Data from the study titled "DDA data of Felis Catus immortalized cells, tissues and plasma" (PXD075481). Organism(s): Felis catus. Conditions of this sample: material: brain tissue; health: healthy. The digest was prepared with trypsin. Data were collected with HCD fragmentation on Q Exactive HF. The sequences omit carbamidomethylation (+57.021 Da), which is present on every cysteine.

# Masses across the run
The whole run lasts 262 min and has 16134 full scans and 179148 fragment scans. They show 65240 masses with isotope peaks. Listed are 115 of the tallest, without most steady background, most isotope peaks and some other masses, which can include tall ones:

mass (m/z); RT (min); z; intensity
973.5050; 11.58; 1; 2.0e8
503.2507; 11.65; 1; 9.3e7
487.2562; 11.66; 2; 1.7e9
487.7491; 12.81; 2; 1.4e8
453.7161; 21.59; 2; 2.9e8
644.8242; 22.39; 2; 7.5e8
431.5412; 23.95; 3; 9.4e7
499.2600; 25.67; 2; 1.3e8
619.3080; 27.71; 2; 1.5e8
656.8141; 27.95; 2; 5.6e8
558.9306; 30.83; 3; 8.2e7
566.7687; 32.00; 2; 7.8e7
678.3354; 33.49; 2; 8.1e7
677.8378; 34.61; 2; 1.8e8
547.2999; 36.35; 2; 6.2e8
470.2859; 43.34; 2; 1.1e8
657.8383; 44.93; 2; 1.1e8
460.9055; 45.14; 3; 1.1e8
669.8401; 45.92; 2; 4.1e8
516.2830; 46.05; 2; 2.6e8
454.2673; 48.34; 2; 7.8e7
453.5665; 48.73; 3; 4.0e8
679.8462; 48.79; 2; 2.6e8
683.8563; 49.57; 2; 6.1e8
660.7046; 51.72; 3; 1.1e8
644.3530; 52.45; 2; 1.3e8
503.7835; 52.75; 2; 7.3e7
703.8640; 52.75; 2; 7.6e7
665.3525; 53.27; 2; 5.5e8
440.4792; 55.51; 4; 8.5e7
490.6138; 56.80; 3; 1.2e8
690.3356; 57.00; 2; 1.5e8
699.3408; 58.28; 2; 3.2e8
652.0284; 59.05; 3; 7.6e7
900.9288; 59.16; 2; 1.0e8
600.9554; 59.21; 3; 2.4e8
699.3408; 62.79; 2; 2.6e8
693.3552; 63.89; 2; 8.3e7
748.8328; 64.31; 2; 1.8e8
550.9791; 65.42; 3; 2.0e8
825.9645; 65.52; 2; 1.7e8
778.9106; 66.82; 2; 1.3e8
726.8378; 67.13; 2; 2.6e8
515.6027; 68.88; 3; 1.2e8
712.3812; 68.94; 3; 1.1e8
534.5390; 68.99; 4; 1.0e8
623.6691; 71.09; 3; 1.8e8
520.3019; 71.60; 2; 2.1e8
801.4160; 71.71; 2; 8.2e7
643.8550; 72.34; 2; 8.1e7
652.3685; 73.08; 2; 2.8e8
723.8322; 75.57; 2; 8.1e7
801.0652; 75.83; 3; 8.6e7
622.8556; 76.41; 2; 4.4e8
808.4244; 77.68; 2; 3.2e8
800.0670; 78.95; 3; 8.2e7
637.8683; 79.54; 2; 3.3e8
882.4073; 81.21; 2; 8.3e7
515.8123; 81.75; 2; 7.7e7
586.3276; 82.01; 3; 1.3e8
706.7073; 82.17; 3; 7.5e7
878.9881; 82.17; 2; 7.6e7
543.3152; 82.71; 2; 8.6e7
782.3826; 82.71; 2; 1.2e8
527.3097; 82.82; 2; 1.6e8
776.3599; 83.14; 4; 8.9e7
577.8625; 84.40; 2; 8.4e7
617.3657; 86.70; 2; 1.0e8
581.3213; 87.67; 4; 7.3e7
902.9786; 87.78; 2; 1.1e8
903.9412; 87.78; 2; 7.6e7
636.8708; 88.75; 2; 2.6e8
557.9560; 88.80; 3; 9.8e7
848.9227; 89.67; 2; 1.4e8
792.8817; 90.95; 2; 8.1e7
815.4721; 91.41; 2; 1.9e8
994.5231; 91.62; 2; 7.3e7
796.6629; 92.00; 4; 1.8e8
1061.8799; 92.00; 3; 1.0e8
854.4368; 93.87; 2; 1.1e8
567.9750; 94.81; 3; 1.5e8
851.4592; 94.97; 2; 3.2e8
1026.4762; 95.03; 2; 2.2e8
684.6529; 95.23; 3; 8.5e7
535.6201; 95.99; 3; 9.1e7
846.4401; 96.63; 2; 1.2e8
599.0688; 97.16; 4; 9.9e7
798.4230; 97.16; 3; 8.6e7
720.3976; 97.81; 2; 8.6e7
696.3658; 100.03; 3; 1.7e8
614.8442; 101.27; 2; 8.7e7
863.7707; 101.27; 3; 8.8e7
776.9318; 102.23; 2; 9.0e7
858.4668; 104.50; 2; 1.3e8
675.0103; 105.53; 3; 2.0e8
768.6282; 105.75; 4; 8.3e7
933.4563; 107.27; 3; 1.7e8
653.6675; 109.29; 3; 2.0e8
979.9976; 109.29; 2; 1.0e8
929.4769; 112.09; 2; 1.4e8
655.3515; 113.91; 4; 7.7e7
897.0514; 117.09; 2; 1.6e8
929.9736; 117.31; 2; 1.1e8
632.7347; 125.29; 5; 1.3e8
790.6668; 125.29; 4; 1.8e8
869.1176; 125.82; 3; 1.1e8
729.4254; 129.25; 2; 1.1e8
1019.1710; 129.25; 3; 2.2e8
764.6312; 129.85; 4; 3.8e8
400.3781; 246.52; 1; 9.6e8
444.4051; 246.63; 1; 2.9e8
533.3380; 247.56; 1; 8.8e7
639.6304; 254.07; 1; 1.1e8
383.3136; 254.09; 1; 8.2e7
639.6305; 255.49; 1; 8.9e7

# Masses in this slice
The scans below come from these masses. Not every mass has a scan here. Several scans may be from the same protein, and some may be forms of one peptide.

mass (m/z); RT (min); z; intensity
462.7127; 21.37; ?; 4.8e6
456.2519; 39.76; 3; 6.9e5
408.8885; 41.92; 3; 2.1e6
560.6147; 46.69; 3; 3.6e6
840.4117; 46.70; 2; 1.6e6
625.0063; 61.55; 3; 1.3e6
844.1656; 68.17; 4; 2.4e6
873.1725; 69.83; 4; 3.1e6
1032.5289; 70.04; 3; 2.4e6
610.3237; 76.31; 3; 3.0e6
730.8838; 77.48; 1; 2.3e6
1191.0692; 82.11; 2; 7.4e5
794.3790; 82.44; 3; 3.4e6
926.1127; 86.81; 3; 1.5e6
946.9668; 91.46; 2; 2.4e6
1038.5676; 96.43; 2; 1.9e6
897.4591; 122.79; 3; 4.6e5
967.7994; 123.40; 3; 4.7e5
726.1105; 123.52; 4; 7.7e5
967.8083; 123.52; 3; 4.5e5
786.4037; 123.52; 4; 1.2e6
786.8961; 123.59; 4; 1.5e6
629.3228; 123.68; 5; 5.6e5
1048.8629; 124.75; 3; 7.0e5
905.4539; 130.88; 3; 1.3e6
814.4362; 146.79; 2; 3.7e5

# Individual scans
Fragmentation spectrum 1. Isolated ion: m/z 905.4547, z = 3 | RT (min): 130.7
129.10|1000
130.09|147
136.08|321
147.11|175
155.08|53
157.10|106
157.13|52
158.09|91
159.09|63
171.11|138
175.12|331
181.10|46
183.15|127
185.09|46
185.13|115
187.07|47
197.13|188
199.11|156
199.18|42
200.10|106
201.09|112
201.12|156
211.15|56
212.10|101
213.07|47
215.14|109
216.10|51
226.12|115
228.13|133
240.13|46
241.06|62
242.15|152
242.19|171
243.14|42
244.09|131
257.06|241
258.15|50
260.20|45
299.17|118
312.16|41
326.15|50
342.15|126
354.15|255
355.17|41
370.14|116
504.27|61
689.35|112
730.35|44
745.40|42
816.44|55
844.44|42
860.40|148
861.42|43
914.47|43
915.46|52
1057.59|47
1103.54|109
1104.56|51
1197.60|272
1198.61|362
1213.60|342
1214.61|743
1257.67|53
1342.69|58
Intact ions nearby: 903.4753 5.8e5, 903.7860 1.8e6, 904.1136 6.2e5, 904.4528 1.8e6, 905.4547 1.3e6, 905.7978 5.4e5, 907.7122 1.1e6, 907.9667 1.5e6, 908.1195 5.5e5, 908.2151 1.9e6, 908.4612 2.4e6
Putative peptide: KLDGETTDLQDQIAELQAQIDELK
Reliability: 0.90
Alternatives: -
From: Myosin heavy chain 10 (MYH10, A0ABI7Z1Y0)
Annotation:
mz,ion
129.10,y1-H2O
130.09,y1-NH3
147.11,y1
199.11,b4-NH3(2+)
242.19,b2
260.20,y2
504.27,y4
816.44,y7
860.40,b8
1057.59,y9
1257.67,y11

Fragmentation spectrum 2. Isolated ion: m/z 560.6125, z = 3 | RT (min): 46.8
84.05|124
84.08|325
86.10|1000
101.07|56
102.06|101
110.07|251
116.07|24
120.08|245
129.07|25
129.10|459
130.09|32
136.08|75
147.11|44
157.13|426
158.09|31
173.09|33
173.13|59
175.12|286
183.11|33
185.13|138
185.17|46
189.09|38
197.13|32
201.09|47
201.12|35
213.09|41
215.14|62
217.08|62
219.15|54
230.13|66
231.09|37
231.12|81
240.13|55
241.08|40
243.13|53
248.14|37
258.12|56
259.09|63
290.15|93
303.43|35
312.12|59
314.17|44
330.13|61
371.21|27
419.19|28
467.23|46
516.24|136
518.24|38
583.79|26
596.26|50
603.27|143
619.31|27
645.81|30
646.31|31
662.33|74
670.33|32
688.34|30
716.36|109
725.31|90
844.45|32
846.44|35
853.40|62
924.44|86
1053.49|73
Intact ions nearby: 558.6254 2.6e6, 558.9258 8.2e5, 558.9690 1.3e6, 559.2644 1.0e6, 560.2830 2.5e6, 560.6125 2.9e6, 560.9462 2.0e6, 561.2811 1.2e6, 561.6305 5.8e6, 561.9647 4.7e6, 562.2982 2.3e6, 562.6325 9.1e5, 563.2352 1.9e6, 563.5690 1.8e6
Putative peptide: ALEEALEAKEEYER
Reliability: 0.99
Alternatives: -
From: Myosin heavy chain 10 (MYH10, A0ABI7Z1Y0)
Annotation:
mz,ion
84.05,imm. E-H2O
84.08,imm. K-NH3
86.10,imm. L/I
102.06,imm. E
136.08,imm. Y
157.13,a2
158.09,y1-NH3
173.09,internal-EA-CO
175.12,y1
185.13,b2
201.09,internal-EA
215.14,internal-LE-CO
241.08,internal-EE-H2O
243.13,internal-LE
259.09,internal-EE
312.12,internal-EEA-H2O
314.17,b3
330.13,internal-EEA
467.23,y3
518.24,y8-H2O(2+)
583.79,y9(2+)
596.26,y4
619.31,y10(2+)
725.31,y5
853.40,y6
924.44,y7
1053.49,y8
Probably mixed in: QFLSETEKLSPEDR, 3+, precursor 560.29. Ions: y2 290.15, y3 419.19, y4 516.24, y5 603.27, y6 716.36, y7 844.45

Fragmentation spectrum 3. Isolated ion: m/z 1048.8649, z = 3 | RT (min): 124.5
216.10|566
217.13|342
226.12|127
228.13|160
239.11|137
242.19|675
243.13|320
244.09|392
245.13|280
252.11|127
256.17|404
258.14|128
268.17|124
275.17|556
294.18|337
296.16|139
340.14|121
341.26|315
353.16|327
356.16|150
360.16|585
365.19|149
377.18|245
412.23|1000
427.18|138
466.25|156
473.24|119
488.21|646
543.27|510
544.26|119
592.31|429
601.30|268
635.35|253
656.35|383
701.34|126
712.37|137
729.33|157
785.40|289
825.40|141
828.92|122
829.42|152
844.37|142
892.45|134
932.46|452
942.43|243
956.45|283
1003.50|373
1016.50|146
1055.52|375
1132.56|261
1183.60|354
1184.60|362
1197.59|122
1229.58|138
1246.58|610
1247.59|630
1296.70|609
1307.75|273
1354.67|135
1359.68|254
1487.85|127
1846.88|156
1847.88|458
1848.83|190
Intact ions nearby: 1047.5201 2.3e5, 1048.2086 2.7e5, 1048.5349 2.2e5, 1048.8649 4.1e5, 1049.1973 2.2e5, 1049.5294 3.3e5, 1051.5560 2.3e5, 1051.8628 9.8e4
Putative peptide: IKVDEFVTHNLPFDQINEAFELMHAGK at M+2
Reliability: 0.98
Alternatives: -
From: S-(hydroxymethyl)glutathione dehydrogenase (ADH5, A0ABI7ZZ88)
Annotation:
mz,ion
216.10,internal-DQ-CO
217.13,internal-PF-CO
228.13,internal-NL
239.11,internal-TH
242.19,b2
243.13,internal-EL
244.09,internal-DQ
245.13,internal-PF
252.11,internal-HN
258.14,y3-NH3
275.17,y3
340.14,internal-MHA
341.26,b3
353.16,internal-THN
360.16,internal-PFD
412.23,y4
473.24,internal-LPFD
488.21,internal-PFDQ
543.27,y5
592.31,b10(2+)
601.30,internal-PFDQI
656.35,y6
785.40,y7
892.45,b15(2+)
932.46,y8
1003.50,y9
1132.56,y10
1183.60,b10
1184.60,b10 M+1
1197.59,y21-NH3(2+)
1229.58,y11-NH3
1246.58,y11
1247.59,y11 M+1
1296.70,b11
1359.68,y12
1846.88,y16
1847.88,y16 M+1

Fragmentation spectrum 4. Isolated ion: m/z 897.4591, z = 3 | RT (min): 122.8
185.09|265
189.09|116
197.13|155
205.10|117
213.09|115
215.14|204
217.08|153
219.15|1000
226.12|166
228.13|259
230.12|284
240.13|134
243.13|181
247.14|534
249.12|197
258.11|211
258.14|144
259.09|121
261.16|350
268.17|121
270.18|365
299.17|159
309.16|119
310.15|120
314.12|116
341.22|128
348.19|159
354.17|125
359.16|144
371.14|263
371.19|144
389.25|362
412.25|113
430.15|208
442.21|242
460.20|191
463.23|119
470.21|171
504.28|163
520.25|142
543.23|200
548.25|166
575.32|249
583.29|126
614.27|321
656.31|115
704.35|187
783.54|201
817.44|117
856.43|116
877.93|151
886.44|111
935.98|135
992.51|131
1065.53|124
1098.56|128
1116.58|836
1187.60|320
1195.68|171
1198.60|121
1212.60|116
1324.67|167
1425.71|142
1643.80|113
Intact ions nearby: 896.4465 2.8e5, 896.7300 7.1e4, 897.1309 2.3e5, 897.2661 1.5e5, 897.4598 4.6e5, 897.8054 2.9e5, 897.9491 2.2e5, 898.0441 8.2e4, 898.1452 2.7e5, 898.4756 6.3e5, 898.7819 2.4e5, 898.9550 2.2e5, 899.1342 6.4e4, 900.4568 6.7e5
Putative peptide: VFTTQELVQAFTHAPAMLEADKGGK at M+1
Reliability: 0.85
Alternatives: VFTTQ[Deamidated]ELVQAFTHAPAMLEADKGGK, probability 0.10
From: Activator of Hsp90 ATPase AHSA1-like N-terminal domain-containing protein (AHSA1, A0ABI7ZSU1)
Annotation, taking the likeliest candidate:
mz,ion
215.14,internal-EL-CO
219.15,a2
228.13,internal-VQ
230.12,internal-TQ
240.13,internal-APA
243.13,internal-EL
247.14,b2
249.12,internal-FT
258.11,internal-QE
261.16,y3
299.17,internal-VQA
310.15,internal-THA
341.22,internal-LVQ
348.19,b3
359.16,internal-TQE
371.19,internal-QEL
389.25,y4
412.25,internal-LVQA
460.20,internal-TTQE
504.28,y5
575.32,y6
704.35,y7
817.44,y8
877.93,y17-NH3(2+)
886.44,y17(2+)
935.98,y18(2+)
992.51,y19(2+)
1098.56,y11-H2O
1116.58,y11
1187.60,y12
1324.67,y13
1425.71,y14
1643.80,y16

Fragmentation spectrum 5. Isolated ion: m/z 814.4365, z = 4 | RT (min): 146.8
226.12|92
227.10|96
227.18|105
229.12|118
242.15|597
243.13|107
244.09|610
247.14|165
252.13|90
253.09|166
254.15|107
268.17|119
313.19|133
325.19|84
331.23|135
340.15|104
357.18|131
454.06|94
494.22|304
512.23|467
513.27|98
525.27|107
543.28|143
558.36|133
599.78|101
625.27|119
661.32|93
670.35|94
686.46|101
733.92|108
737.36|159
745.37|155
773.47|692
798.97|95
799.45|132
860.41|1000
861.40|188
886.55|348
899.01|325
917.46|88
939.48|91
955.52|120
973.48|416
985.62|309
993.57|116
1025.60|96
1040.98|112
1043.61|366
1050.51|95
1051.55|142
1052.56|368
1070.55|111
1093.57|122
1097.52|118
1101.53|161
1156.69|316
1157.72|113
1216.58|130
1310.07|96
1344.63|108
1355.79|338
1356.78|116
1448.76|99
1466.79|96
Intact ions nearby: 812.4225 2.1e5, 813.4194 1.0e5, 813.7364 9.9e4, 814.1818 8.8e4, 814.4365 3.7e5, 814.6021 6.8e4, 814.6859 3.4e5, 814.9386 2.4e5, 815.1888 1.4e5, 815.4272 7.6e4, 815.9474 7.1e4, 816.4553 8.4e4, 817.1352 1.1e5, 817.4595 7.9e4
Putative peptide: KLDGETTDLQDQIAELQAQIDELKVQLAK at M+1
Reliability: 0.98
Alternatives: -
From: Myosin heavy chain 10 (MYH10, A0ABI7Z1Y0)
Annotation:
mz,ion
313.19,internal-QIA
331.23,y3
357.18,internal-DLQ
525.27,b5-H2O
543.28,b5
558.36,y5
599.78,b11-H2O(2+)
686.46,y6
733.92,y13-NH3(2+)
745.37,b7
798.97,y14(2+)
860.41,b8
899.01,y16(2+)
973.48,b9
1025.60,y9-H2O
1043.61,y9
1101.53,b10
1156.69,y10
1216.58,b11
1344.63,b12
1355.79,y12

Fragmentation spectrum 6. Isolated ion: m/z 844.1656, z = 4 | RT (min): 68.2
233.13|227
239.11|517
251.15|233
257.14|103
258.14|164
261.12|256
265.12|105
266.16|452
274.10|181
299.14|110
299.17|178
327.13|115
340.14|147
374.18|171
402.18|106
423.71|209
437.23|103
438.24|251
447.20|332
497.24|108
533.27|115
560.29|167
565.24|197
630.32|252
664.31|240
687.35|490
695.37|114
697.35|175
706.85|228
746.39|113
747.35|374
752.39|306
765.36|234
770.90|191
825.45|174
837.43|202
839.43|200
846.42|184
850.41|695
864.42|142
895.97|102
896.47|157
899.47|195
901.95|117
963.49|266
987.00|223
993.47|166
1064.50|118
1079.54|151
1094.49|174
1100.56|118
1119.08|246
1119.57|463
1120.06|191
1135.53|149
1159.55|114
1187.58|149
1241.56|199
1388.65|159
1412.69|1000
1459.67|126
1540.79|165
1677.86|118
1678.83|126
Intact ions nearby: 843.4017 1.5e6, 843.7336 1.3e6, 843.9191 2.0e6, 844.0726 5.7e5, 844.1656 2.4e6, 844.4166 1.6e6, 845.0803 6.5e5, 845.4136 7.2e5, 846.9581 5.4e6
Putative peptide: HTYYVTVEAAPYWLHKPQSHLYGPGETAR at M+2
Reliability: 0.99
Alternatives: -
From: L1 cell adhesion molecule (L1CAM, A0ABI7VRW1)
Annotation:
mz,ion
233.13,internal-PY-CO
239.11,b2
251.15,internal-LH
261.12,internal-PY
265.12,internal-TY
266.16,internal-HK
299.14,internal-YY-CO
327.13,internal-YY
374.18,a3
402.18,b3
423.71,b7-H2O(2+)
437.23,internal-WLH
447.20,internal-PYW
497.24,b8(2+)
533.27,y5
560.29,internal-PYWL
565.24,b4
630.32,y6
664.31,b5
687.35,y7
697.35,internal-PYWLH
706.85,y13(2+)
746.39,y19(3+)
747.35,b6-H2O
765.36,b6
770.90,y14(2+)
825.45,internal-PYWLHK
839.43,y15(2+)
846.42,b7-H2O
850.41,y8
864.42,b7
895.97,y16(2+)
896.47,y16(2+) M+1
963.49,y9
993.47,b8
1064.50,b9
1100.56,y10
1119.08,y19(2+)
1135.53,b10
1187.58,y11
1412.69,y13
1540.79,y14
1677.86,y15

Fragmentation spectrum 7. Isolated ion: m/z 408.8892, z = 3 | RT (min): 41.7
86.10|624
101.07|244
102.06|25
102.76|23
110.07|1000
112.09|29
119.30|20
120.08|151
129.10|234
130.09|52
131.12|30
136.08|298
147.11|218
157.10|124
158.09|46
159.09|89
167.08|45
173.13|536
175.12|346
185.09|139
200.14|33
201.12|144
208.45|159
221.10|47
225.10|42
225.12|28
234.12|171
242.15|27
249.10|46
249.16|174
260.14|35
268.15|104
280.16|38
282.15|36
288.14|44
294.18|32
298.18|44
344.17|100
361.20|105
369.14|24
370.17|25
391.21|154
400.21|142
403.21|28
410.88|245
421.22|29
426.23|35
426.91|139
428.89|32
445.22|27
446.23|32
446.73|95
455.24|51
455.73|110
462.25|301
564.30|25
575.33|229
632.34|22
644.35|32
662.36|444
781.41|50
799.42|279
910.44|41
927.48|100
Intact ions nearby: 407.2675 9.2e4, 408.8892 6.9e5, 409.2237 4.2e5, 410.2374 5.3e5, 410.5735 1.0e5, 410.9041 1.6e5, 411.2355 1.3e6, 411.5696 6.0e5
Putative peptide: PSLQHSITWR
Reliability: 0.99
Alternatives: -
From: L1 cell adhesion molecule (L1CAM, A0ABI7VRW1)
Annotation:
mz,ion
86.10,imm. L/I
101.07,imm. Q
110.07,imm. H
112.09,imm. R-NH3
157.10,a2
158.09,y1-NH3
159.09,imm. W
167.08,b2-H2O
173.13,internal-SL-CO
175.12,y1
185.09,b2
201.12,internal-SL
225.10,internal-HS
242.15,internal-LQ
260.14,internal-TW-CO
280.16,b3-H2O
282.15,b5(2+)
288.14,internal-TW
298.18,b3
344.17,y2-NH3
361.20,y2
391.21,y6-H2O(2+)
400.21,y6(2+)
403.21,prec-NH3(3+)
426.23,b4
445.22,y3-NH3
455.24,y7-H2O(2+)
455.73,y7-NH3(2+)
462.25,y3
564.30,y9(2+)
575.33,y4
644.35,y5-H2O
662.36,y5
781.41,y6-H2O
799.42,y6
927.48,y7

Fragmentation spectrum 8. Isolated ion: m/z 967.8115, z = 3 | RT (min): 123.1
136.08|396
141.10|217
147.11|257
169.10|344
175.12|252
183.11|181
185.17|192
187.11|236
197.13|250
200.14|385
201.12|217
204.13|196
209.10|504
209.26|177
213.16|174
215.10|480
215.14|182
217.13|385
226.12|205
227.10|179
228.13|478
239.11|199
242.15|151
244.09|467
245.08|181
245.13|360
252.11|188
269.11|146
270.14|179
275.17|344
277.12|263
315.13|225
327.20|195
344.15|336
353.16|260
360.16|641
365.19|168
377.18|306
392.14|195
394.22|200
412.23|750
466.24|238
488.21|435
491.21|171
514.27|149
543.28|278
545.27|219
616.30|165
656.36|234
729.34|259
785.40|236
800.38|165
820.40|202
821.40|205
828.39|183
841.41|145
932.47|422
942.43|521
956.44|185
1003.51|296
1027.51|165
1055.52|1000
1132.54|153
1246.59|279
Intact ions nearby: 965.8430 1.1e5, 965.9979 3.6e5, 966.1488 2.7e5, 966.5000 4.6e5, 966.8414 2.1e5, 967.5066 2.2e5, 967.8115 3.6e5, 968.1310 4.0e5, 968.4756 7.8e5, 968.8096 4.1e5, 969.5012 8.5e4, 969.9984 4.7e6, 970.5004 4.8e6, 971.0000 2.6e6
Putative peptide: VDEFVTHNLPFDQINEAFELMHAGK
Reliability: 0.99
Alternatives: -
From: S-(hydroxymethyl)glutathione dehydrogenase (ADH5, A0ABI7ZZ88)
Annotation:
mz,ion
147.11,y1
187.11,a2
204.13,y2
215.10,b2
275.17,y3
315.13,internal-NEA
344.15,b3
353.16,internal-THN
360.16,internal-PFD
365.19,internal-HNL
392.14,internal-DEF
394.22,y4-H2O
412.23,y4
466.24,internal-THNL
488.21,internal-PFDQ
491.21,b4
656.36,y6
785.40,y7
828.39,b7
932.47,y8
942.43,b8
1003.51,y9
1055.52,b9
1132.54,y10
1246.59,y11

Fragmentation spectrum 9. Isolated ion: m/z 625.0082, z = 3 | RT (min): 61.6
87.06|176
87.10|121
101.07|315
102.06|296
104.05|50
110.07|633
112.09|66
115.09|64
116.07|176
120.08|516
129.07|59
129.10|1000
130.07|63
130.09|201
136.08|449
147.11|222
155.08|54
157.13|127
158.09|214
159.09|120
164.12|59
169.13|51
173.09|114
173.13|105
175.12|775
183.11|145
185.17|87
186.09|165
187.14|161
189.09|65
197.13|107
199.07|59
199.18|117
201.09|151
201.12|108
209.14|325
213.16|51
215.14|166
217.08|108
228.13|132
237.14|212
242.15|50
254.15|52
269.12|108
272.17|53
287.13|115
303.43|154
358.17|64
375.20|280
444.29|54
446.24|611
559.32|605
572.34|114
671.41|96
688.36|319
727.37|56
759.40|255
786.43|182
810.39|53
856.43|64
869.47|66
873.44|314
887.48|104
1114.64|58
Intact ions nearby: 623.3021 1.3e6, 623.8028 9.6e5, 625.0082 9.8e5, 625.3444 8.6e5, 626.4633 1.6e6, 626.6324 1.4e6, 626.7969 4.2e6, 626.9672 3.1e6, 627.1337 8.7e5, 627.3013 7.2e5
Putative peptide: KTTLQVDTLNAELAAER
Reliability: 0.99
Alternatives: -
From: Myosin heavy chain 10 (MYH10, A0ABI7Z1Y0)
Annotation:
mz,ion
87.06,imm. N
101.07,imm. Q
102.06,imm. E
112.09,imm. R-NH3
158.09,y1-NH3
175.12,y1
287.13,y2-NH3
358.17,y3-NH3
375.20,y3
444.29,b4
446.24,y4
559.32,y5
572.34,b5
671.41,b6
688.36,y6
759.40,y7
786.43,b7
856.43,y8-NH3
869.47,b8-H2O
873.44,y8
887.48,b8

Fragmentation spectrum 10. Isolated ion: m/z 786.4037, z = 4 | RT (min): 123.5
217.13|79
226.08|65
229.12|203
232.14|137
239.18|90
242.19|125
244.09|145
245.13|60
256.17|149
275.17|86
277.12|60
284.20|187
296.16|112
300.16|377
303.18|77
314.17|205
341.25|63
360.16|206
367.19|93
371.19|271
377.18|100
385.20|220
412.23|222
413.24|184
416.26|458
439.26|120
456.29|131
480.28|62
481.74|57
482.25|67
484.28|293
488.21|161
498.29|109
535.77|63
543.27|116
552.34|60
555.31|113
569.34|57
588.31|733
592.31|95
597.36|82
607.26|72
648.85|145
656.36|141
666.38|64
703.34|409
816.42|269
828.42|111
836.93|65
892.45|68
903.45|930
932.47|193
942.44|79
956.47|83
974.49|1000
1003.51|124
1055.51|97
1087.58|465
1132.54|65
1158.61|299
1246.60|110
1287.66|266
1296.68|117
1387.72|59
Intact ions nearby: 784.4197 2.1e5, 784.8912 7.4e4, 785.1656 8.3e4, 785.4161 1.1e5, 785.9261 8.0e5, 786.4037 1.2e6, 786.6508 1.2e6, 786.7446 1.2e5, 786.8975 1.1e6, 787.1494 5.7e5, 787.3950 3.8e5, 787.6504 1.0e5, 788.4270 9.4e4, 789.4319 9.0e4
Compared with scan 8, the neutral mass is about 241.17 Da heavier. The peaks in common include scan 8's y3, y4, y6, y8, y9, y10 and y11. Shifted by that mass: scan 8's b9 to 1296.68 (b11 here).
Putative peptide: IKVDEFVTHNLPFDQINEAFELMHAGK
Reliability: 0.99
Alternatives: -
From: S-(hydroxymethyl)glutathione dehydrogenase (ADH5, A0ABI7ZZ88)
Annotation:
mz,ion
242.19,b2
275.17,y3
341.25,b3
412.23,y4
439.26,b4-NH3
456.29,b4
543.27,y5
592.31,b10(2+)
648.85,b11(2+)
656.36,y6
828.42,b14(2+)
892.45,b15(2+)
932.47,y8
1003.51,y9
1132.54,y10
1246.60,y11
1296.68,b11
Probably mixed in: LAVEALASLDGDLAGR, 2+, precursor 785.93. Ions: y2 232.14, b3 284.20, y3 303.18, b4 413.24, y4 416.26, b5 484.28, y6 588.31, b6 597.36, y7 703.34, y8 816.42, y9 903.45, y10 974.49, y11 1087.58, y12 1158.61, y13 1287.66

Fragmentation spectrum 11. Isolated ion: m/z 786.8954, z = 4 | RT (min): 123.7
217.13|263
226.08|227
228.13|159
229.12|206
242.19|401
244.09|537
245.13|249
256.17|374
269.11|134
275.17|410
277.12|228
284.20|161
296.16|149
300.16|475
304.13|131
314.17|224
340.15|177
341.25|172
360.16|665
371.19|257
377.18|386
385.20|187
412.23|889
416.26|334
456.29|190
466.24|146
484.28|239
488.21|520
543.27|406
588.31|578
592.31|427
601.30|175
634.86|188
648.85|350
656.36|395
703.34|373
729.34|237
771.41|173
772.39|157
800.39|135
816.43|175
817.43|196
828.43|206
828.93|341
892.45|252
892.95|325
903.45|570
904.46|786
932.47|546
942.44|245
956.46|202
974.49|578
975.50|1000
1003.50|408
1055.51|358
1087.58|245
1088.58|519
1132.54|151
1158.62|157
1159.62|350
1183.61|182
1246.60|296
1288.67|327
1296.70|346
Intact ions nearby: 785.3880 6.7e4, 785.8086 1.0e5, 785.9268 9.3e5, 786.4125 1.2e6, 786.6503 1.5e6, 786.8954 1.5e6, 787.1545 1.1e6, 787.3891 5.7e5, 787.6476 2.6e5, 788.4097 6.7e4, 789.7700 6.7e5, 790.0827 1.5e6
Putative peptide: IKVDEFVTHNLPFDQINEAFELMHAGK at M+2
Reliability: 0.75
Alternatives: IKVDEFVTHNLPFDQ[Deamidated]INEAFELMHAGK at M+1, probability 0.15; IKVDEFVTHNLPFDQIN[Deamidated]EAFELMHAGK at M+1, probability 0.05
From: S-(hydroxymethyl)glutathione dehydrogenase (ADH5, A0ABI7ZZ88)
Annotation, taking the likeliest candidate:
mz,ion
242.19,b2
275.17,y3
340.15,internal-MHA
341.25,b3
360.16,internal-PFD
412.23,y4
456.29,b4
466.24,internal-THNL
488.21,internal-PFDQ
543.27,y5
592.31,b10(2+)
601.30,internal-PFDQI
648.85,b11(2+)
656.36,y6
828.43,b14(2+)
828.93,b14(2+) M+1
892.45,b15(2+)
892.95,b15(2+) M+1
932.47,y8
1003.50,y9
1132.54,y10
1183.61,b10
1246.60,y11
1296.70,b11

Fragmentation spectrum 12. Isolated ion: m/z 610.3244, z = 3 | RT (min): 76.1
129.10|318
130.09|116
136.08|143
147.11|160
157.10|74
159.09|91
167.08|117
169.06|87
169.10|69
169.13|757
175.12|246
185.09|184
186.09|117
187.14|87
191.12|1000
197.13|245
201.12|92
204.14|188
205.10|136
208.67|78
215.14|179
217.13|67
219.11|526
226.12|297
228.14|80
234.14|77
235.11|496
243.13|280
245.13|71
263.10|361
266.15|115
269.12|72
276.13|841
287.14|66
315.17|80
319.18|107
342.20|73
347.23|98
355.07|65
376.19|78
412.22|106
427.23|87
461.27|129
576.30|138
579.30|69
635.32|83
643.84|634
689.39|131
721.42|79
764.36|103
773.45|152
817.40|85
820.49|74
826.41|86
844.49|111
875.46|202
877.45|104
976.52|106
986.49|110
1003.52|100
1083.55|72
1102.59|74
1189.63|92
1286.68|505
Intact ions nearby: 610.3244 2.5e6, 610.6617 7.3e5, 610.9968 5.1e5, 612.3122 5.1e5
Putative peptide: AFGAPVPSVQWLDKEGK
Reliability: 0.99
Alternatives: -
From: L1 cell adhesion molecule (L1CAM, A0ABI7VRW1)
Annotation:
mz,ion
129.10,y1-H2O
130.09,y1-NH3
147.11,y1
157.10,internal-PS-CO
159.09,imm. W
167.08,internal-PS-H2O
169.10,internal-AP
169.13,internal-PV-CO
185.09,internal-PS
191.12,a2
197.13,internal-PV
204.14,y2
205.10,internal-FG
219.11,b2
226.12,internal-GAP
228.14,internal-VQ
276.13,b3
315.17,y3-H2O
412.22,internal-PSVQ
461.27,y4
576.30,y5
643.84,y11(2+)
689.39,y6
875.46,y7
986.49,y8-NH3
1003.52,y8
1102.59,y9
1189.63,y10
1286.68,y11

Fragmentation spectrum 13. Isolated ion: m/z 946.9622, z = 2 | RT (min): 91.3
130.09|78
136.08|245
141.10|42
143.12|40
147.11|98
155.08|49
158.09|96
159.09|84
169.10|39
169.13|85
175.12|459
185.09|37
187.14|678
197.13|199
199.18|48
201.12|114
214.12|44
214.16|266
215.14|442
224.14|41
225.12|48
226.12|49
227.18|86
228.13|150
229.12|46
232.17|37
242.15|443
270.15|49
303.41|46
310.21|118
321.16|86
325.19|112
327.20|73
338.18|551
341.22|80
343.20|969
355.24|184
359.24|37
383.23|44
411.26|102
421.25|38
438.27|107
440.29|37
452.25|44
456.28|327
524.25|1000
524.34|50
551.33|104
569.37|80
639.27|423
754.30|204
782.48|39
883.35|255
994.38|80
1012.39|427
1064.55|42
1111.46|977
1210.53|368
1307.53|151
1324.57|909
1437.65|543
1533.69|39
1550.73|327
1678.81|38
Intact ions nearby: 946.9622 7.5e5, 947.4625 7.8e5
Putative peptide: TLQLLNVVEEDDGEYR
Reliability: 0.99
Alternatives: -
From: L1 cell adhesion molecule (L1CAM, A0ABI7VRW1)
Annotation:
mz,ion
136.08,imm. Y
158.09,y1-NH3
175.12,y1
187.14,a2
197.13,b2-H2O
199.18,internal-LL-CO
201.12,internal-VE-CO
214.12,internal-NV
214.16,internal-LQ-CO
215.14,b2
227.18,internal-LL
228.13,internal-LN
229.12,internal-VE
242.15,internal-LQ
321.16,y2-NH3
325.19,b3-H2O
327.20,internal-LNV
338.18,y2
341.22,internal-LLN
343.20,b3
355.24,internal-LQL
438.27,b4-H2O
440.29,internal-LLNV
456.28,b4
524.25,y4
569.37,b5
639.27,y5
754.30,y6
782.48,b7
883.35,y7
994.38,y8-H2O
1012.39,y8
1111.46,y9
1210.53,y10
1324.57,y11
1437.65,y12
1550.73,y13
1678.81,y14

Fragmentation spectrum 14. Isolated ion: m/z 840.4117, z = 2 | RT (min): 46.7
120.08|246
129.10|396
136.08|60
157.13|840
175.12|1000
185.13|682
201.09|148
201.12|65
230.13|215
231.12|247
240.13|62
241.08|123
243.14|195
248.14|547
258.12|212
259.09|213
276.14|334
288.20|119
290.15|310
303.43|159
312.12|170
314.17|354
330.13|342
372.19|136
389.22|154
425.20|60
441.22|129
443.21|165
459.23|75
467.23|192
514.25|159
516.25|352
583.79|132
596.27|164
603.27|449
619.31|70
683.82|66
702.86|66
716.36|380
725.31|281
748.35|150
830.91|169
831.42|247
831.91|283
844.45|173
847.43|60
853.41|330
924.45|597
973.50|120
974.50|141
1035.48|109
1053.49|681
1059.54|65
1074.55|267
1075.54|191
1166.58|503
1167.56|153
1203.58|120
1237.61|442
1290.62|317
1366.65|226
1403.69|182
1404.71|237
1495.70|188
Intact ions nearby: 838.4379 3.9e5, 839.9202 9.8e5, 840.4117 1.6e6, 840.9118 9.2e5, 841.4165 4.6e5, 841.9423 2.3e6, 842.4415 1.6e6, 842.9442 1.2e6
Same neutral mass as scan 2, in a different charge state and at about the same time. Shared peaks include scan 2's y3, y4, y5, y6, y7, y8, y9(2+) and y10(2+).
Putative peptide: ALEEALEAKEEYER
Reliability: 0.99
Alternatives: -
From: Myosin heavy chain 10 (MYH10, A0ABI7Z1Y0)
Annotation:
mz,ion
136.08,imm. Y
157.13,a2
175.12,y1
185.13,b2
201.09,internal-EA
241.08,internal-EE-H2O
243.14,internal-LE
259.09,internal-EE
312.12,internal-EEA-H2O
314.17,b3
330.13,internal-EEA
425.20,b4-H2O
443.21,b4
467.23,y3
514.25,b5
583.79,y9(2+)
596.27,y4
619.31,y10(2+)
683.82,y11(2+)
725.31,y5
748.35,y12(2+)
831.42,prec-H2O(2+)
831.91,prec-NH3(2+)
853.41,y6
924.45,y7
1035.48,y8-H2O
1053.49,y8
1166.58,y9
1237.61,y10
1366.65,y11
1495.70,y12
Probably mixed in: QFLSETEKLSPEDR, 2+, precursor 839.92. Ions: b2 276.14, y2 290.15, b3 389.22, y4 516.25, y5 603.27, y6 716.36, y7 844.45, y8 973.50, y9 1074.55, y10 1203.58, y11 1290.62, y12 1403.69

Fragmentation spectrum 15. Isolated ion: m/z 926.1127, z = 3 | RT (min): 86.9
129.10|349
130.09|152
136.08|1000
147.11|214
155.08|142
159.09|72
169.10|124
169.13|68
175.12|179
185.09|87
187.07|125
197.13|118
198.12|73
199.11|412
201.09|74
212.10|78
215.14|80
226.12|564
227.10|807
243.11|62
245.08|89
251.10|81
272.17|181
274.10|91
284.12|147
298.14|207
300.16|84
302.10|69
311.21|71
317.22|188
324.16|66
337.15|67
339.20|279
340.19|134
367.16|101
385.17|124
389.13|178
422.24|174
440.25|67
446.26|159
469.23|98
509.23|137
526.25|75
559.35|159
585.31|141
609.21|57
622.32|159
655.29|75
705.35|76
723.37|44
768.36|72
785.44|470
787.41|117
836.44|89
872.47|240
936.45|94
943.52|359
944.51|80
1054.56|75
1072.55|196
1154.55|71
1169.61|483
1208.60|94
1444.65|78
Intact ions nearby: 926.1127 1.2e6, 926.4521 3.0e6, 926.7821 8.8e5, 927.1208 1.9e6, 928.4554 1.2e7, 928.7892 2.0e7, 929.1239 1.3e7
Putative peptide: GPEPQITIGYSGEDYPEASPELEGIK
Reliability: 0.99
Alternatives: -
From: L1 cell adhesion molecule (L1CAM, A0ABI7VRW1)
Annotation:
mz,ion
129.10,y1-H2O
130.09,y1-NH3
136.08,imm. Y
147.11,y1
155.08,b2
185.09,internal-SP
187.07,internal-GE
197.13,internal-IT-H2O
198.12,internal-PQ-CO
199.11,internal-PE-CO
201.09,internal-EA
215.14,internal-IT
226.12,internal-PQ
227.10,internal-PE
245.08,internal-ED
251.10,internal-YS
274.10,internal-SGE
284.12,b3
298.14,internal-PEA
300.16,internal-LEG
302.10,internal-GED
317.22,y3
324.16,internal-PEP
339.20,internal-PQI
340.19,internal-PEL
385.17,internal-PEAS
389.13,internal-SGED
440.25,internal-PQIT
446.26,y4
469.23,internal-PELE
509.23,b5
526.25,internal-PELEG
559.35,y5
585.31,y11(2+)
622.32,b6
705.35,b7-H2O
723.37,b7
785.44,y7
836.44,b8
872.47,y8
943.52,y9
1054.56,y10-H2O
1072.55,y10
1169.61,y11
1444.65,b14

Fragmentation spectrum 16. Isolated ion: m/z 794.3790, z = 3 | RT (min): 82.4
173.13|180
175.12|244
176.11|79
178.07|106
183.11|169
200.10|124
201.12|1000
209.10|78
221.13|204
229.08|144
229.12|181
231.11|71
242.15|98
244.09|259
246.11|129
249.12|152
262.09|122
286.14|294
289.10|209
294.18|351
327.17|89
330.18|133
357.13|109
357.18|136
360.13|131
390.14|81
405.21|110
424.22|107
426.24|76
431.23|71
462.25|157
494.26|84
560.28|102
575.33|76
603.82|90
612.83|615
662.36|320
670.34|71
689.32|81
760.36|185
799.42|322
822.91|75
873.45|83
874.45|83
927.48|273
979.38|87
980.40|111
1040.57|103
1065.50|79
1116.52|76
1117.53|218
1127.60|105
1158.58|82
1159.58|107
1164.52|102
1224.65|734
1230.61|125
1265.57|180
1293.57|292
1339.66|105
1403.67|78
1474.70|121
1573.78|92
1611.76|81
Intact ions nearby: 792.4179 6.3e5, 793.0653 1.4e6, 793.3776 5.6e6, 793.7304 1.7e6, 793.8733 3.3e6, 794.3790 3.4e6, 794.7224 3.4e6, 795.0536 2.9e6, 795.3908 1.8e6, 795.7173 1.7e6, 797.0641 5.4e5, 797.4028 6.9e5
Compared with scan 7, this peptide measures about 1156.47 Da heavier. Recurring here: scan 7's y1, y3, y4, y5, y6 and y7.
Putative peptide: VTFTCQASFDPSLQHSITWR
Reliability: 0.99
Alternatives: -
From: L1 cell adhesion molecule (L1CAM, A0ABI7VRW1)
Annotation:
mz,ion
173.13,a2
175.12,y1
183.11,b2-H2O
200.10,internal-QA
201.12,b2
221.13,internal-TF-CO
231.11,internal-TF-H2O
242.15,internal-LQ
249.12,internal-TF
262.09,internal-TC
289.10,internal-CQ
330.18,b3-H2O
360.13,internal-CQA
390.14,internal-TCQ
426.24,internal-PSLQ
431.23,b4-H2O
462.25,y3
575.33,y4
603.82,y10-H2O(2+)
612.83,y10(2+)
662.36,y5
670.34,y11(2+)
799.42,y6
822.91,y14(2+)
927.48,y7
1040.57,y8
1127.60,y9
1224.65,y10
1573.78,y13

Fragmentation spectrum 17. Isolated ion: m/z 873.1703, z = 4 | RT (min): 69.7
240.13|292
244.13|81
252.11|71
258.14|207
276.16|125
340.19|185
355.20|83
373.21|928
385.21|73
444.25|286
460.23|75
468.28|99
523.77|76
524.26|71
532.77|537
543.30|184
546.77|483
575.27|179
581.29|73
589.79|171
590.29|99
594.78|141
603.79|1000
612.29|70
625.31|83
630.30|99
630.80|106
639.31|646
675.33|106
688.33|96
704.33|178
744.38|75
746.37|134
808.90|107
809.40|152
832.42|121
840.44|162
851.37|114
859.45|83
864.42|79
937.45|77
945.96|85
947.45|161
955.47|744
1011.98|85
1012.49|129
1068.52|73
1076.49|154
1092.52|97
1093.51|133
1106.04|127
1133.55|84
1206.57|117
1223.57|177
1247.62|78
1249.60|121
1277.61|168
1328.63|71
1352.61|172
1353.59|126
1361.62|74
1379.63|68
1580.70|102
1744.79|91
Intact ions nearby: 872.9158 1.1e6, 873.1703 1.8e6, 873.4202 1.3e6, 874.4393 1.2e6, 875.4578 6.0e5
Putative peptide: LSWRPAEDHNAPIEKYDIEFEDKEMAPEK at M+2
Reliability: 0.99
Alternatives: -
From: L1 cell adhesion molecule (L1CAM, A0ABI7VRW1)
Annotation:
mz,ion
244.13,internal-DK
252.11,internal-HN
258.14,y2-H2O
276.16,y2
340.19,internal-PIE
355.20,y3-H2O
373.21,y3
444.25,y4
460.23,internal-KEMA
468.28,internal-PIEK
543.30,b4
546.77,b9(2+)
594.78,b10-H2O(2+)
603.79,b10(2+)
612.29,y10(2+)
630.30,b11-H2O(2+)
630.80,b11-NH3(2+)
639.31,b11(2+)
704.33,y6
744.38,b13(2+)
746.37,internal-PIEKYD
808.90,b14(2+)
809.40,b14(2+) M+1
832.42,y7
840.44,b7
864.42,b15-NH3(2+)
937.45,b8-H2O
945.96,b16-NH3(2+)
947.45,y8
955.47,b8
1011.98,b17(2+)
1012.49,b17(2+) M+1
1068.52,b18(2+)
1076.49,y9
1092.52,b9
1106.04,y18(2+)
1206.57,b10
1223.57,y10
1249.60,a11
1277.61,b11
1328.63,b22(2+)
1352.61,y11
1580.70,y13

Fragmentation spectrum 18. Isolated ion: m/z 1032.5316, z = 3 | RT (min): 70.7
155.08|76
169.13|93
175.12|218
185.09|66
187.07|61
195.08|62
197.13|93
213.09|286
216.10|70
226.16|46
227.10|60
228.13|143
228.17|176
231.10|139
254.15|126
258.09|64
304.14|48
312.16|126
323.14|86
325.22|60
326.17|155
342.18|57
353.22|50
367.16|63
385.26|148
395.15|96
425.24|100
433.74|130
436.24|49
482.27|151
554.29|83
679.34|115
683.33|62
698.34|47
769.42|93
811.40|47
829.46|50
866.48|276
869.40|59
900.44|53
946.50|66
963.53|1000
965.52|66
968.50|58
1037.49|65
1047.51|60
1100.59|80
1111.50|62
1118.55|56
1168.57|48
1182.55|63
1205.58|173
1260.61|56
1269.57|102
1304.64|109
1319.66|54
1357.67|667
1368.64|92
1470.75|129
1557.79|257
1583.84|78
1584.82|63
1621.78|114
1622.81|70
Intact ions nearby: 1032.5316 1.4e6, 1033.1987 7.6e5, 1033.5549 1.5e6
Putative peptide: ETVKPVEVEEGESVILPCHPPPSAEPLR
Reliability: 0.90
Alternatives: -
From: L1 cell adhesion molecule (L1CAM, A0ABI7VRW1)
Annotation:
mz,ion
169.13,internal-PV-CO
175.12,y1
185.09,internal-PS
187.07,internal-EG
197.13,internal-PV
213.09,b2-H2O
226.16,internal-KP
227.10,internal-EP
228.17,internal-VK
231.10,b2
258.09,internal-PC
312.16,b3-H2O
325.22,internal-VKP
326.17,internal-PVE
385.26,y3
395.15,internal-PCH
425.24,internal-PVEV
433.74,y8(2+)
482.27,y9(2+)
554.29,internal-PVEVE
679.34,y12(2+)
683.33,internal-PVEVEE
698.34,b13-H2O(2+)
769.42,y7
866.48,y8
946.50,y9-NH3
963.53,y9
1100.59,y10
1260.61,y11
1319.66,y24(2+)
1357.67,y12
1470.75,y13
1583.84,y14

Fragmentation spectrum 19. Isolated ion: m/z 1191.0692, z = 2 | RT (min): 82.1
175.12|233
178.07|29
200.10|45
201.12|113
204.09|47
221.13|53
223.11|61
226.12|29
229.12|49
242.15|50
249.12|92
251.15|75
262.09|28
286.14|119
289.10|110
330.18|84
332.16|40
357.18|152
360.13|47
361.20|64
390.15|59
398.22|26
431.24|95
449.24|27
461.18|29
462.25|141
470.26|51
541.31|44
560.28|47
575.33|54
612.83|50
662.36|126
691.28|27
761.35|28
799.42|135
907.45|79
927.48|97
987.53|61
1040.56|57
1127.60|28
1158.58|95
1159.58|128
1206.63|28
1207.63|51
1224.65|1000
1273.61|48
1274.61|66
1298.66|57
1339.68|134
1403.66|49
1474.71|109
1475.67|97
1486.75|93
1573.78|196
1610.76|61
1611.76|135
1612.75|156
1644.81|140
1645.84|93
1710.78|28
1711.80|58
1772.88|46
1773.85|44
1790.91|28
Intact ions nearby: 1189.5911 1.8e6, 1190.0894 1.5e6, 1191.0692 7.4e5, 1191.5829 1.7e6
Same neutral mass as scan 16, in a different charge state and at about the same time. The peaks in common include that scan's y5, y6, y7, y8, y9, y10, y10(2+) and y13.
Putative peptide: VTFTCQASFDPSLQHSITWR
Reliability: 0.99
Alternatives: -
From: L1 cell adhesion molecule (L1CAM, A0ABI7VRW1)
Annotation:
mz,ion
175.12,y1
200.10,internal-QA
201.12,b2
221.13,internal-TF-CO
242.15,internal-LQ
249.12,internal-TF
262.09,internal-TC
289.10,internal-CQ
330.18,b3-H2O
360.13,internal-CQA
361.20,y2
390.15,internal-TCQ
449.24,b4
461.18,internal-TCQA
462.25,y3
575.33,y4
612.83,y10(2+)
662.36,y5
799.42,y6
927.48,y7
1040.56,y8
1127.60,y9
1206.63,y10-H2O
1207.63,y10-NH3
1224.65,y10
1339.68,y11
1486.75,y12
1573.78,y13
1644.81,y14
1772.88,y15

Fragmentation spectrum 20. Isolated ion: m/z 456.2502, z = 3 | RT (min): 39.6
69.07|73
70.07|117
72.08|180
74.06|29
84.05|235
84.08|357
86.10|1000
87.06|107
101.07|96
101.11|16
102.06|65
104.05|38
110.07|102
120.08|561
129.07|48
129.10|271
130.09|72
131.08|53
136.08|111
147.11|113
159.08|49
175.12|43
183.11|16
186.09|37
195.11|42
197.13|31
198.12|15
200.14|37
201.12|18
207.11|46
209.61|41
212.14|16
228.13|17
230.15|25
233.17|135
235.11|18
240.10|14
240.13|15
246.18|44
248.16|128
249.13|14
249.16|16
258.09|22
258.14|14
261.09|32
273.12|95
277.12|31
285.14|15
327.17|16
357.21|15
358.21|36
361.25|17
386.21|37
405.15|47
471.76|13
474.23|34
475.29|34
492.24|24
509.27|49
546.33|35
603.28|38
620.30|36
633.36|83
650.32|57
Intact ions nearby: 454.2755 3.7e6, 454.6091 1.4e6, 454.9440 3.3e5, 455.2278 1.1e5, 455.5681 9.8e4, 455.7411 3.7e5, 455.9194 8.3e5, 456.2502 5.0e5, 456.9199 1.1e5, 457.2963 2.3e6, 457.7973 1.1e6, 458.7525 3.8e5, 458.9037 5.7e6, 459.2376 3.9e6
Putative peptide: TVGQLYKESLTK
Reliability: 0.65
Alternatives: anything else, probability 0.35
From: Myosin heavy chain 10 (MYH10, A0ABI7Z1Y0), if the peptide is right
Annotation:
mz,ion
72.08,imm. V
74.06,y1(2+)
84.05,imm. E-H2O
84.08,imm. K-NH3
86.10,imm. L/I
101.07,imm. Q
101.11,imm. K
102.06,imm. E
129.10,y1-H2O
130.09,y1-NH3
136.08,imm. Y
147.11,y1
183.11,b2-H2O
201.12,b2
230.15,a3
240.13,b3-H2O
248.16,y2
258.14,b3
358.21,a4
361.25,y3
386.21,b4
633.36,y11(2+)

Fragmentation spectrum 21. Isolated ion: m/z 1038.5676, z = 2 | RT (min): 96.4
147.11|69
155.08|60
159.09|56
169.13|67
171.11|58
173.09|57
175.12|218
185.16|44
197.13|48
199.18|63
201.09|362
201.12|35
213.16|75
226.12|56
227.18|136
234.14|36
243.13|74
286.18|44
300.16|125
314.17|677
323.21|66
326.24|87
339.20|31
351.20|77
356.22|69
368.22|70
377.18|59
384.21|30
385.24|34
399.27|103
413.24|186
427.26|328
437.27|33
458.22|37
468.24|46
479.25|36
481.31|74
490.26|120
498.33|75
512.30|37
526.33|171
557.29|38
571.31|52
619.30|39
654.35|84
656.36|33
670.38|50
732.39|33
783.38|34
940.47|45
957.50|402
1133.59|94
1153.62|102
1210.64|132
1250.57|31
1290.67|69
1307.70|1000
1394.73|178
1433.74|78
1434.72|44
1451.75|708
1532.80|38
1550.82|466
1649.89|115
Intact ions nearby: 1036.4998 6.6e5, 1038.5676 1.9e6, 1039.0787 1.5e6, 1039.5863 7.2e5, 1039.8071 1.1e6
Putative peptide: AELLVVGSPGPVPQLELSDR
Reliability: 0.99
Alternatives: -
From: L1 cell adhesion molecule (L1CAM, A0ABI7VRW1)
Annotation:
mz,ion
155.08,internal-PG
169.13,internal-PV-CO
173.09,a2
175.12,y1
185.16,internal-LV-CO
197.13,internal-PV
199.18,internal-LL-CO
201.09,b2
201.12,internal-LS
213.16,internal-LV
226.12,internal-PQ
227.18,internal-LL
243.13,internal-EL
286.18,a3
314.17,b3
326.24,internal-LLV
339.20,internal-PQL
351.20,internal-PGPV
377.18,y3
427.26,b4
468.24,internal-PQLE
490.26,y4
498.33,a5
526.33,b5
619.30,y5
654.35,y12(2+)
732.39,y6
940.47,y8-NH3
957.50,y8
1153.62,y10
1210.64,y11
1290.67,y12-NH3
1307.70,y12
1394.73,y13
1433.74,y14-H2O
1434.72,y14-NH3
1451.75,y14
1532.80,y15-H2O
1550.82,y15
1649.89,y16

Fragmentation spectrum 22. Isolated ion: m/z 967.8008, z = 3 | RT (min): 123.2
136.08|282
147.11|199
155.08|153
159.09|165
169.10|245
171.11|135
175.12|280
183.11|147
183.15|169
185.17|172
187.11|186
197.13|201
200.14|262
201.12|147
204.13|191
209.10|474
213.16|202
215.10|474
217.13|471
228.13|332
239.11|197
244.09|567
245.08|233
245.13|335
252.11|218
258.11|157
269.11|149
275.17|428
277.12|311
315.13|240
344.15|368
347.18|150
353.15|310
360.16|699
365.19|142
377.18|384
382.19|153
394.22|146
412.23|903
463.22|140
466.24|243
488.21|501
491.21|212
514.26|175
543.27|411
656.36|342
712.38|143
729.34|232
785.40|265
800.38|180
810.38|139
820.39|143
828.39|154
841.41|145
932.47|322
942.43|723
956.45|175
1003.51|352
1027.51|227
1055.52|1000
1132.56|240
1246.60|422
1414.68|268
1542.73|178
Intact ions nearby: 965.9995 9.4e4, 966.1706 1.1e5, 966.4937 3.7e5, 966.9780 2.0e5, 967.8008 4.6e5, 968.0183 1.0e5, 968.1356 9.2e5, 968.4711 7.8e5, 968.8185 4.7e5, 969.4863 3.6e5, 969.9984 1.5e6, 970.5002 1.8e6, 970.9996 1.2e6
The same precursor as scan 8 and at about the same time. Recurring here: scan 8's y2, y3, y4, y6, y7, y8, y9 and y11.
Putative peptide: VDEFVTHNLPFDQINEAFELMHAGK
Reliability: 0.99
Alternatives: -
From: S-(hydroxymethyl)glutathione dehydrogenase (ADH5, A0ABI7ZZ88)
Annotation:
mz,ion
147.11,y1
183.11,internal-VT-H2O
187.11,a2
200.14,internal-NL-CO
201.12,internal-VT
204.13,y2
209.10,internal-HA
215.10,b2
217.13,internal-PF-CO
228.13,internal-NL
239.11,internal-TH
244.09,internal-DQ
245.08,internal-DE
245.13,internal-PF
252.11,internal-HN
269.11,internal-MH
275.17,y3
277.12,internal-EF
315.13,internal-NEA
344.15,b3
360.16,internal-PFD
365.19,internal-HNL
382.19,internal-LMH
412.23,y4
463.22,a4
466.24,internal-THNL
488.21,internal-PFDQ
491.21,b4
543.27,y5
656.36,y6
785.40,y7
810.38,b7-H2O
828.39,b7
932.47,y8
942.43,b8
1003.51,y9
1055.52,b9
1246.60,y11
1414.68,b12
1542.73,b13

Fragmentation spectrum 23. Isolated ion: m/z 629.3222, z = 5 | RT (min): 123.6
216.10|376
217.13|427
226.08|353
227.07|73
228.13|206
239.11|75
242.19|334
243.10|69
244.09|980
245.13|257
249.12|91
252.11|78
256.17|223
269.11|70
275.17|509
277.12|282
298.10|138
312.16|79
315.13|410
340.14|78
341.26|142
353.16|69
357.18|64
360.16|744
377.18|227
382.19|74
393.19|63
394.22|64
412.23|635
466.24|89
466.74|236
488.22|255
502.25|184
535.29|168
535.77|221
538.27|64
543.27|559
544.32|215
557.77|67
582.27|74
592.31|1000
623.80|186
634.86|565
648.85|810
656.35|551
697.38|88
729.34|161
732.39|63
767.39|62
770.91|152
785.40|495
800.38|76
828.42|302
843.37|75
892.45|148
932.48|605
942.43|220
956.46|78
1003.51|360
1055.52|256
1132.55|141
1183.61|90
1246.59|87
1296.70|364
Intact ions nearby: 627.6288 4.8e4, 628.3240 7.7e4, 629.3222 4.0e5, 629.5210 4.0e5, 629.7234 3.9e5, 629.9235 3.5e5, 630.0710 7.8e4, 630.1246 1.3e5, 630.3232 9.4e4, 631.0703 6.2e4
The same neutral mass as scan 10, in a different charge state and at about the same time. Recurring here: scan 10's y3, y4, y5, y6, y8, y9, y10 and y11.
Putative peptide: IKVDEFVTHNLPFDQINEAFELMHAGK
Reliability: 0.99
Alternatives: -
From: S-(hydroxymethyl)glutathione dehydrogenase (ADH5, A0ABI7ZZ88)
Annotation:
mz,ion
216.10,internal-DQ-CO
217.13,internal-PF-CO
228.13,internal-NL
239.11,internal-TH
242.19,b2
244.09,internal-DQ
245.13,internal-PF
249.12,internal-EF-CO
252.11,internal-HN
269.11,internal-MH
275.17,y3
277.12,internal-EF
315.13,internal-NEA
340.14,internal-MHA
341.26,b3
353.16,internal-THN
357.18,internal-DQI
360.16,internal-PFD
382.19,internal-LMH
394.22,y4-H2O
412.23,y4
466.24,internal-THNL
466.74,y8(2+)
488.22,internal-PFDQ
502.25,y9(2+)
535.29,b9(2+)
543.27,y5
557.77,y10-H2O(2+)
592.31,b10(2+)
623.80,y11(2+)
648.85,b11(2+)
656.35,y6
697.38,b12(2+)
732.39,b6
767.39,y7-H2O
770.91,b13(2+)
785.40,y7
828.42,b14(2+)
892.45,b15(2+)
932.48,y8
1003.51,y9
1132.55,y10
1183.61,b10
1246.59,y11
1296.70,b11

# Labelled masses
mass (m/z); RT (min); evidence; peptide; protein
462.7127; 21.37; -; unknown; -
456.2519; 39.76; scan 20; TVGQLYKESLTK (uncertain); MYH10, if the peptide is right
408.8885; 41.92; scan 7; PSLQHSITWR; L1CAM
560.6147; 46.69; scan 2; ALEEALEAKEEYER; MYH10
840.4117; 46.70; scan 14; ALEEALEAKEEYER; MYH10
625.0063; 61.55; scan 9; KTTLQVDTLNAELAAER; MYH10
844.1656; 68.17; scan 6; HTYYVTVEAAPYWLHKPQSHLYGPGETAR at M+2; L1CAM
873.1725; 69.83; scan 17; LSWRPAEDHNAPIEKYDIEFEDKEMAPEK at M+2; L1CAM
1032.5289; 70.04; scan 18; ETVKPVEVEEGESVILPCHPPPSAEPLR; L1CAM
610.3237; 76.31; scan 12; AFGAPVPSVQWLDKEGK; L1CAM
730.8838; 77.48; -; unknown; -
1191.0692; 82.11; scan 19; VTFTCQASFDPSLQHSITWR; L1CAM
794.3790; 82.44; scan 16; VTFTCQASFDPSLQHSITWR; L1CAM
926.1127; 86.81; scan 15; GPEPQITIGYSGEDYPEASPELEGIK; L1CAM
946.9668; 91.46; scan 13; TLQLLNVVEEDDGEYR; L1CAM
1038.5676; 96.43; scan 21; AELLVVGSPGPVPQLELSDR; L1CAM
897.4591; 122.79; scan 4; VFTTQELVQAFTHAPAMLEADKGGK at M+1; AHSA1
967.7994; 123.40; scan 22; VDEFVTHNLPFDQINEAFELMHAGK; ADH5
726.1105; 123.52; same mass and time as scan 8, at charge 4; VDEFVTHNLPFDQINEAFELMHAGK; ADH5
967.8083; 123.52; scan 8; VDEFVTHNLPFDQINEAFELMHAGK; ADH5
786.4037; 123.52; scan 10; IKVDEFVTHNLPFDQINEAFELMHAGK; ADH5
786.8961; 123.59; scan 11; IKVDEFVTHNLPFDQINEAFELMHAGK at M+2 (uncertain); ADH5
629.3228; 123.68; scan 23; IKVDEFVTHNLPFDQINEAFELMHAGK; ADH5
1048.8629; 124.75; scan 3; IKVDEFVTHNLPFDQINEAFELMHAGK at M+2; ADH5
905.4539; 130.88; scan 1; KLDGETTDLQDQIAELQAQIDELK; MYH10
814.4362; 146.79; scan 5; KLDGETTDLQDQIAELQAQIDELKVQLAK at M+1; MYH10

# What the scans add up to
- Scans 1, 2, 5, 9 and 14: 4 peptides of Myosin heavy chain 10 (MYH10, A0ABI7Z1Y0). These scans cover residues 1080-1108, 1512-1525 and 1782-1798 of its 2026 residues. Scan 20 may belong here too.
- Scans 3, 8, 10, 11, 22 and 23: 2 peptides of S-(hydroxymethyl)glutathione dehydrogenase (ADH5, A0ABI7ZZ88). These scans cover residues 340-366 of its 374 residues.
- Scans 6, 7, 12, 13, 15, 16, 17, 18, 19 and 21: 9 peptides of L1 cell adhesion molecule (L1CAM, A0ABI7VRW1). These scans cover residues 380-407, 535-550, 562-590, 689-705, 774-793, 843-862, 872-900 and 1036-1061 of its 1495 residues.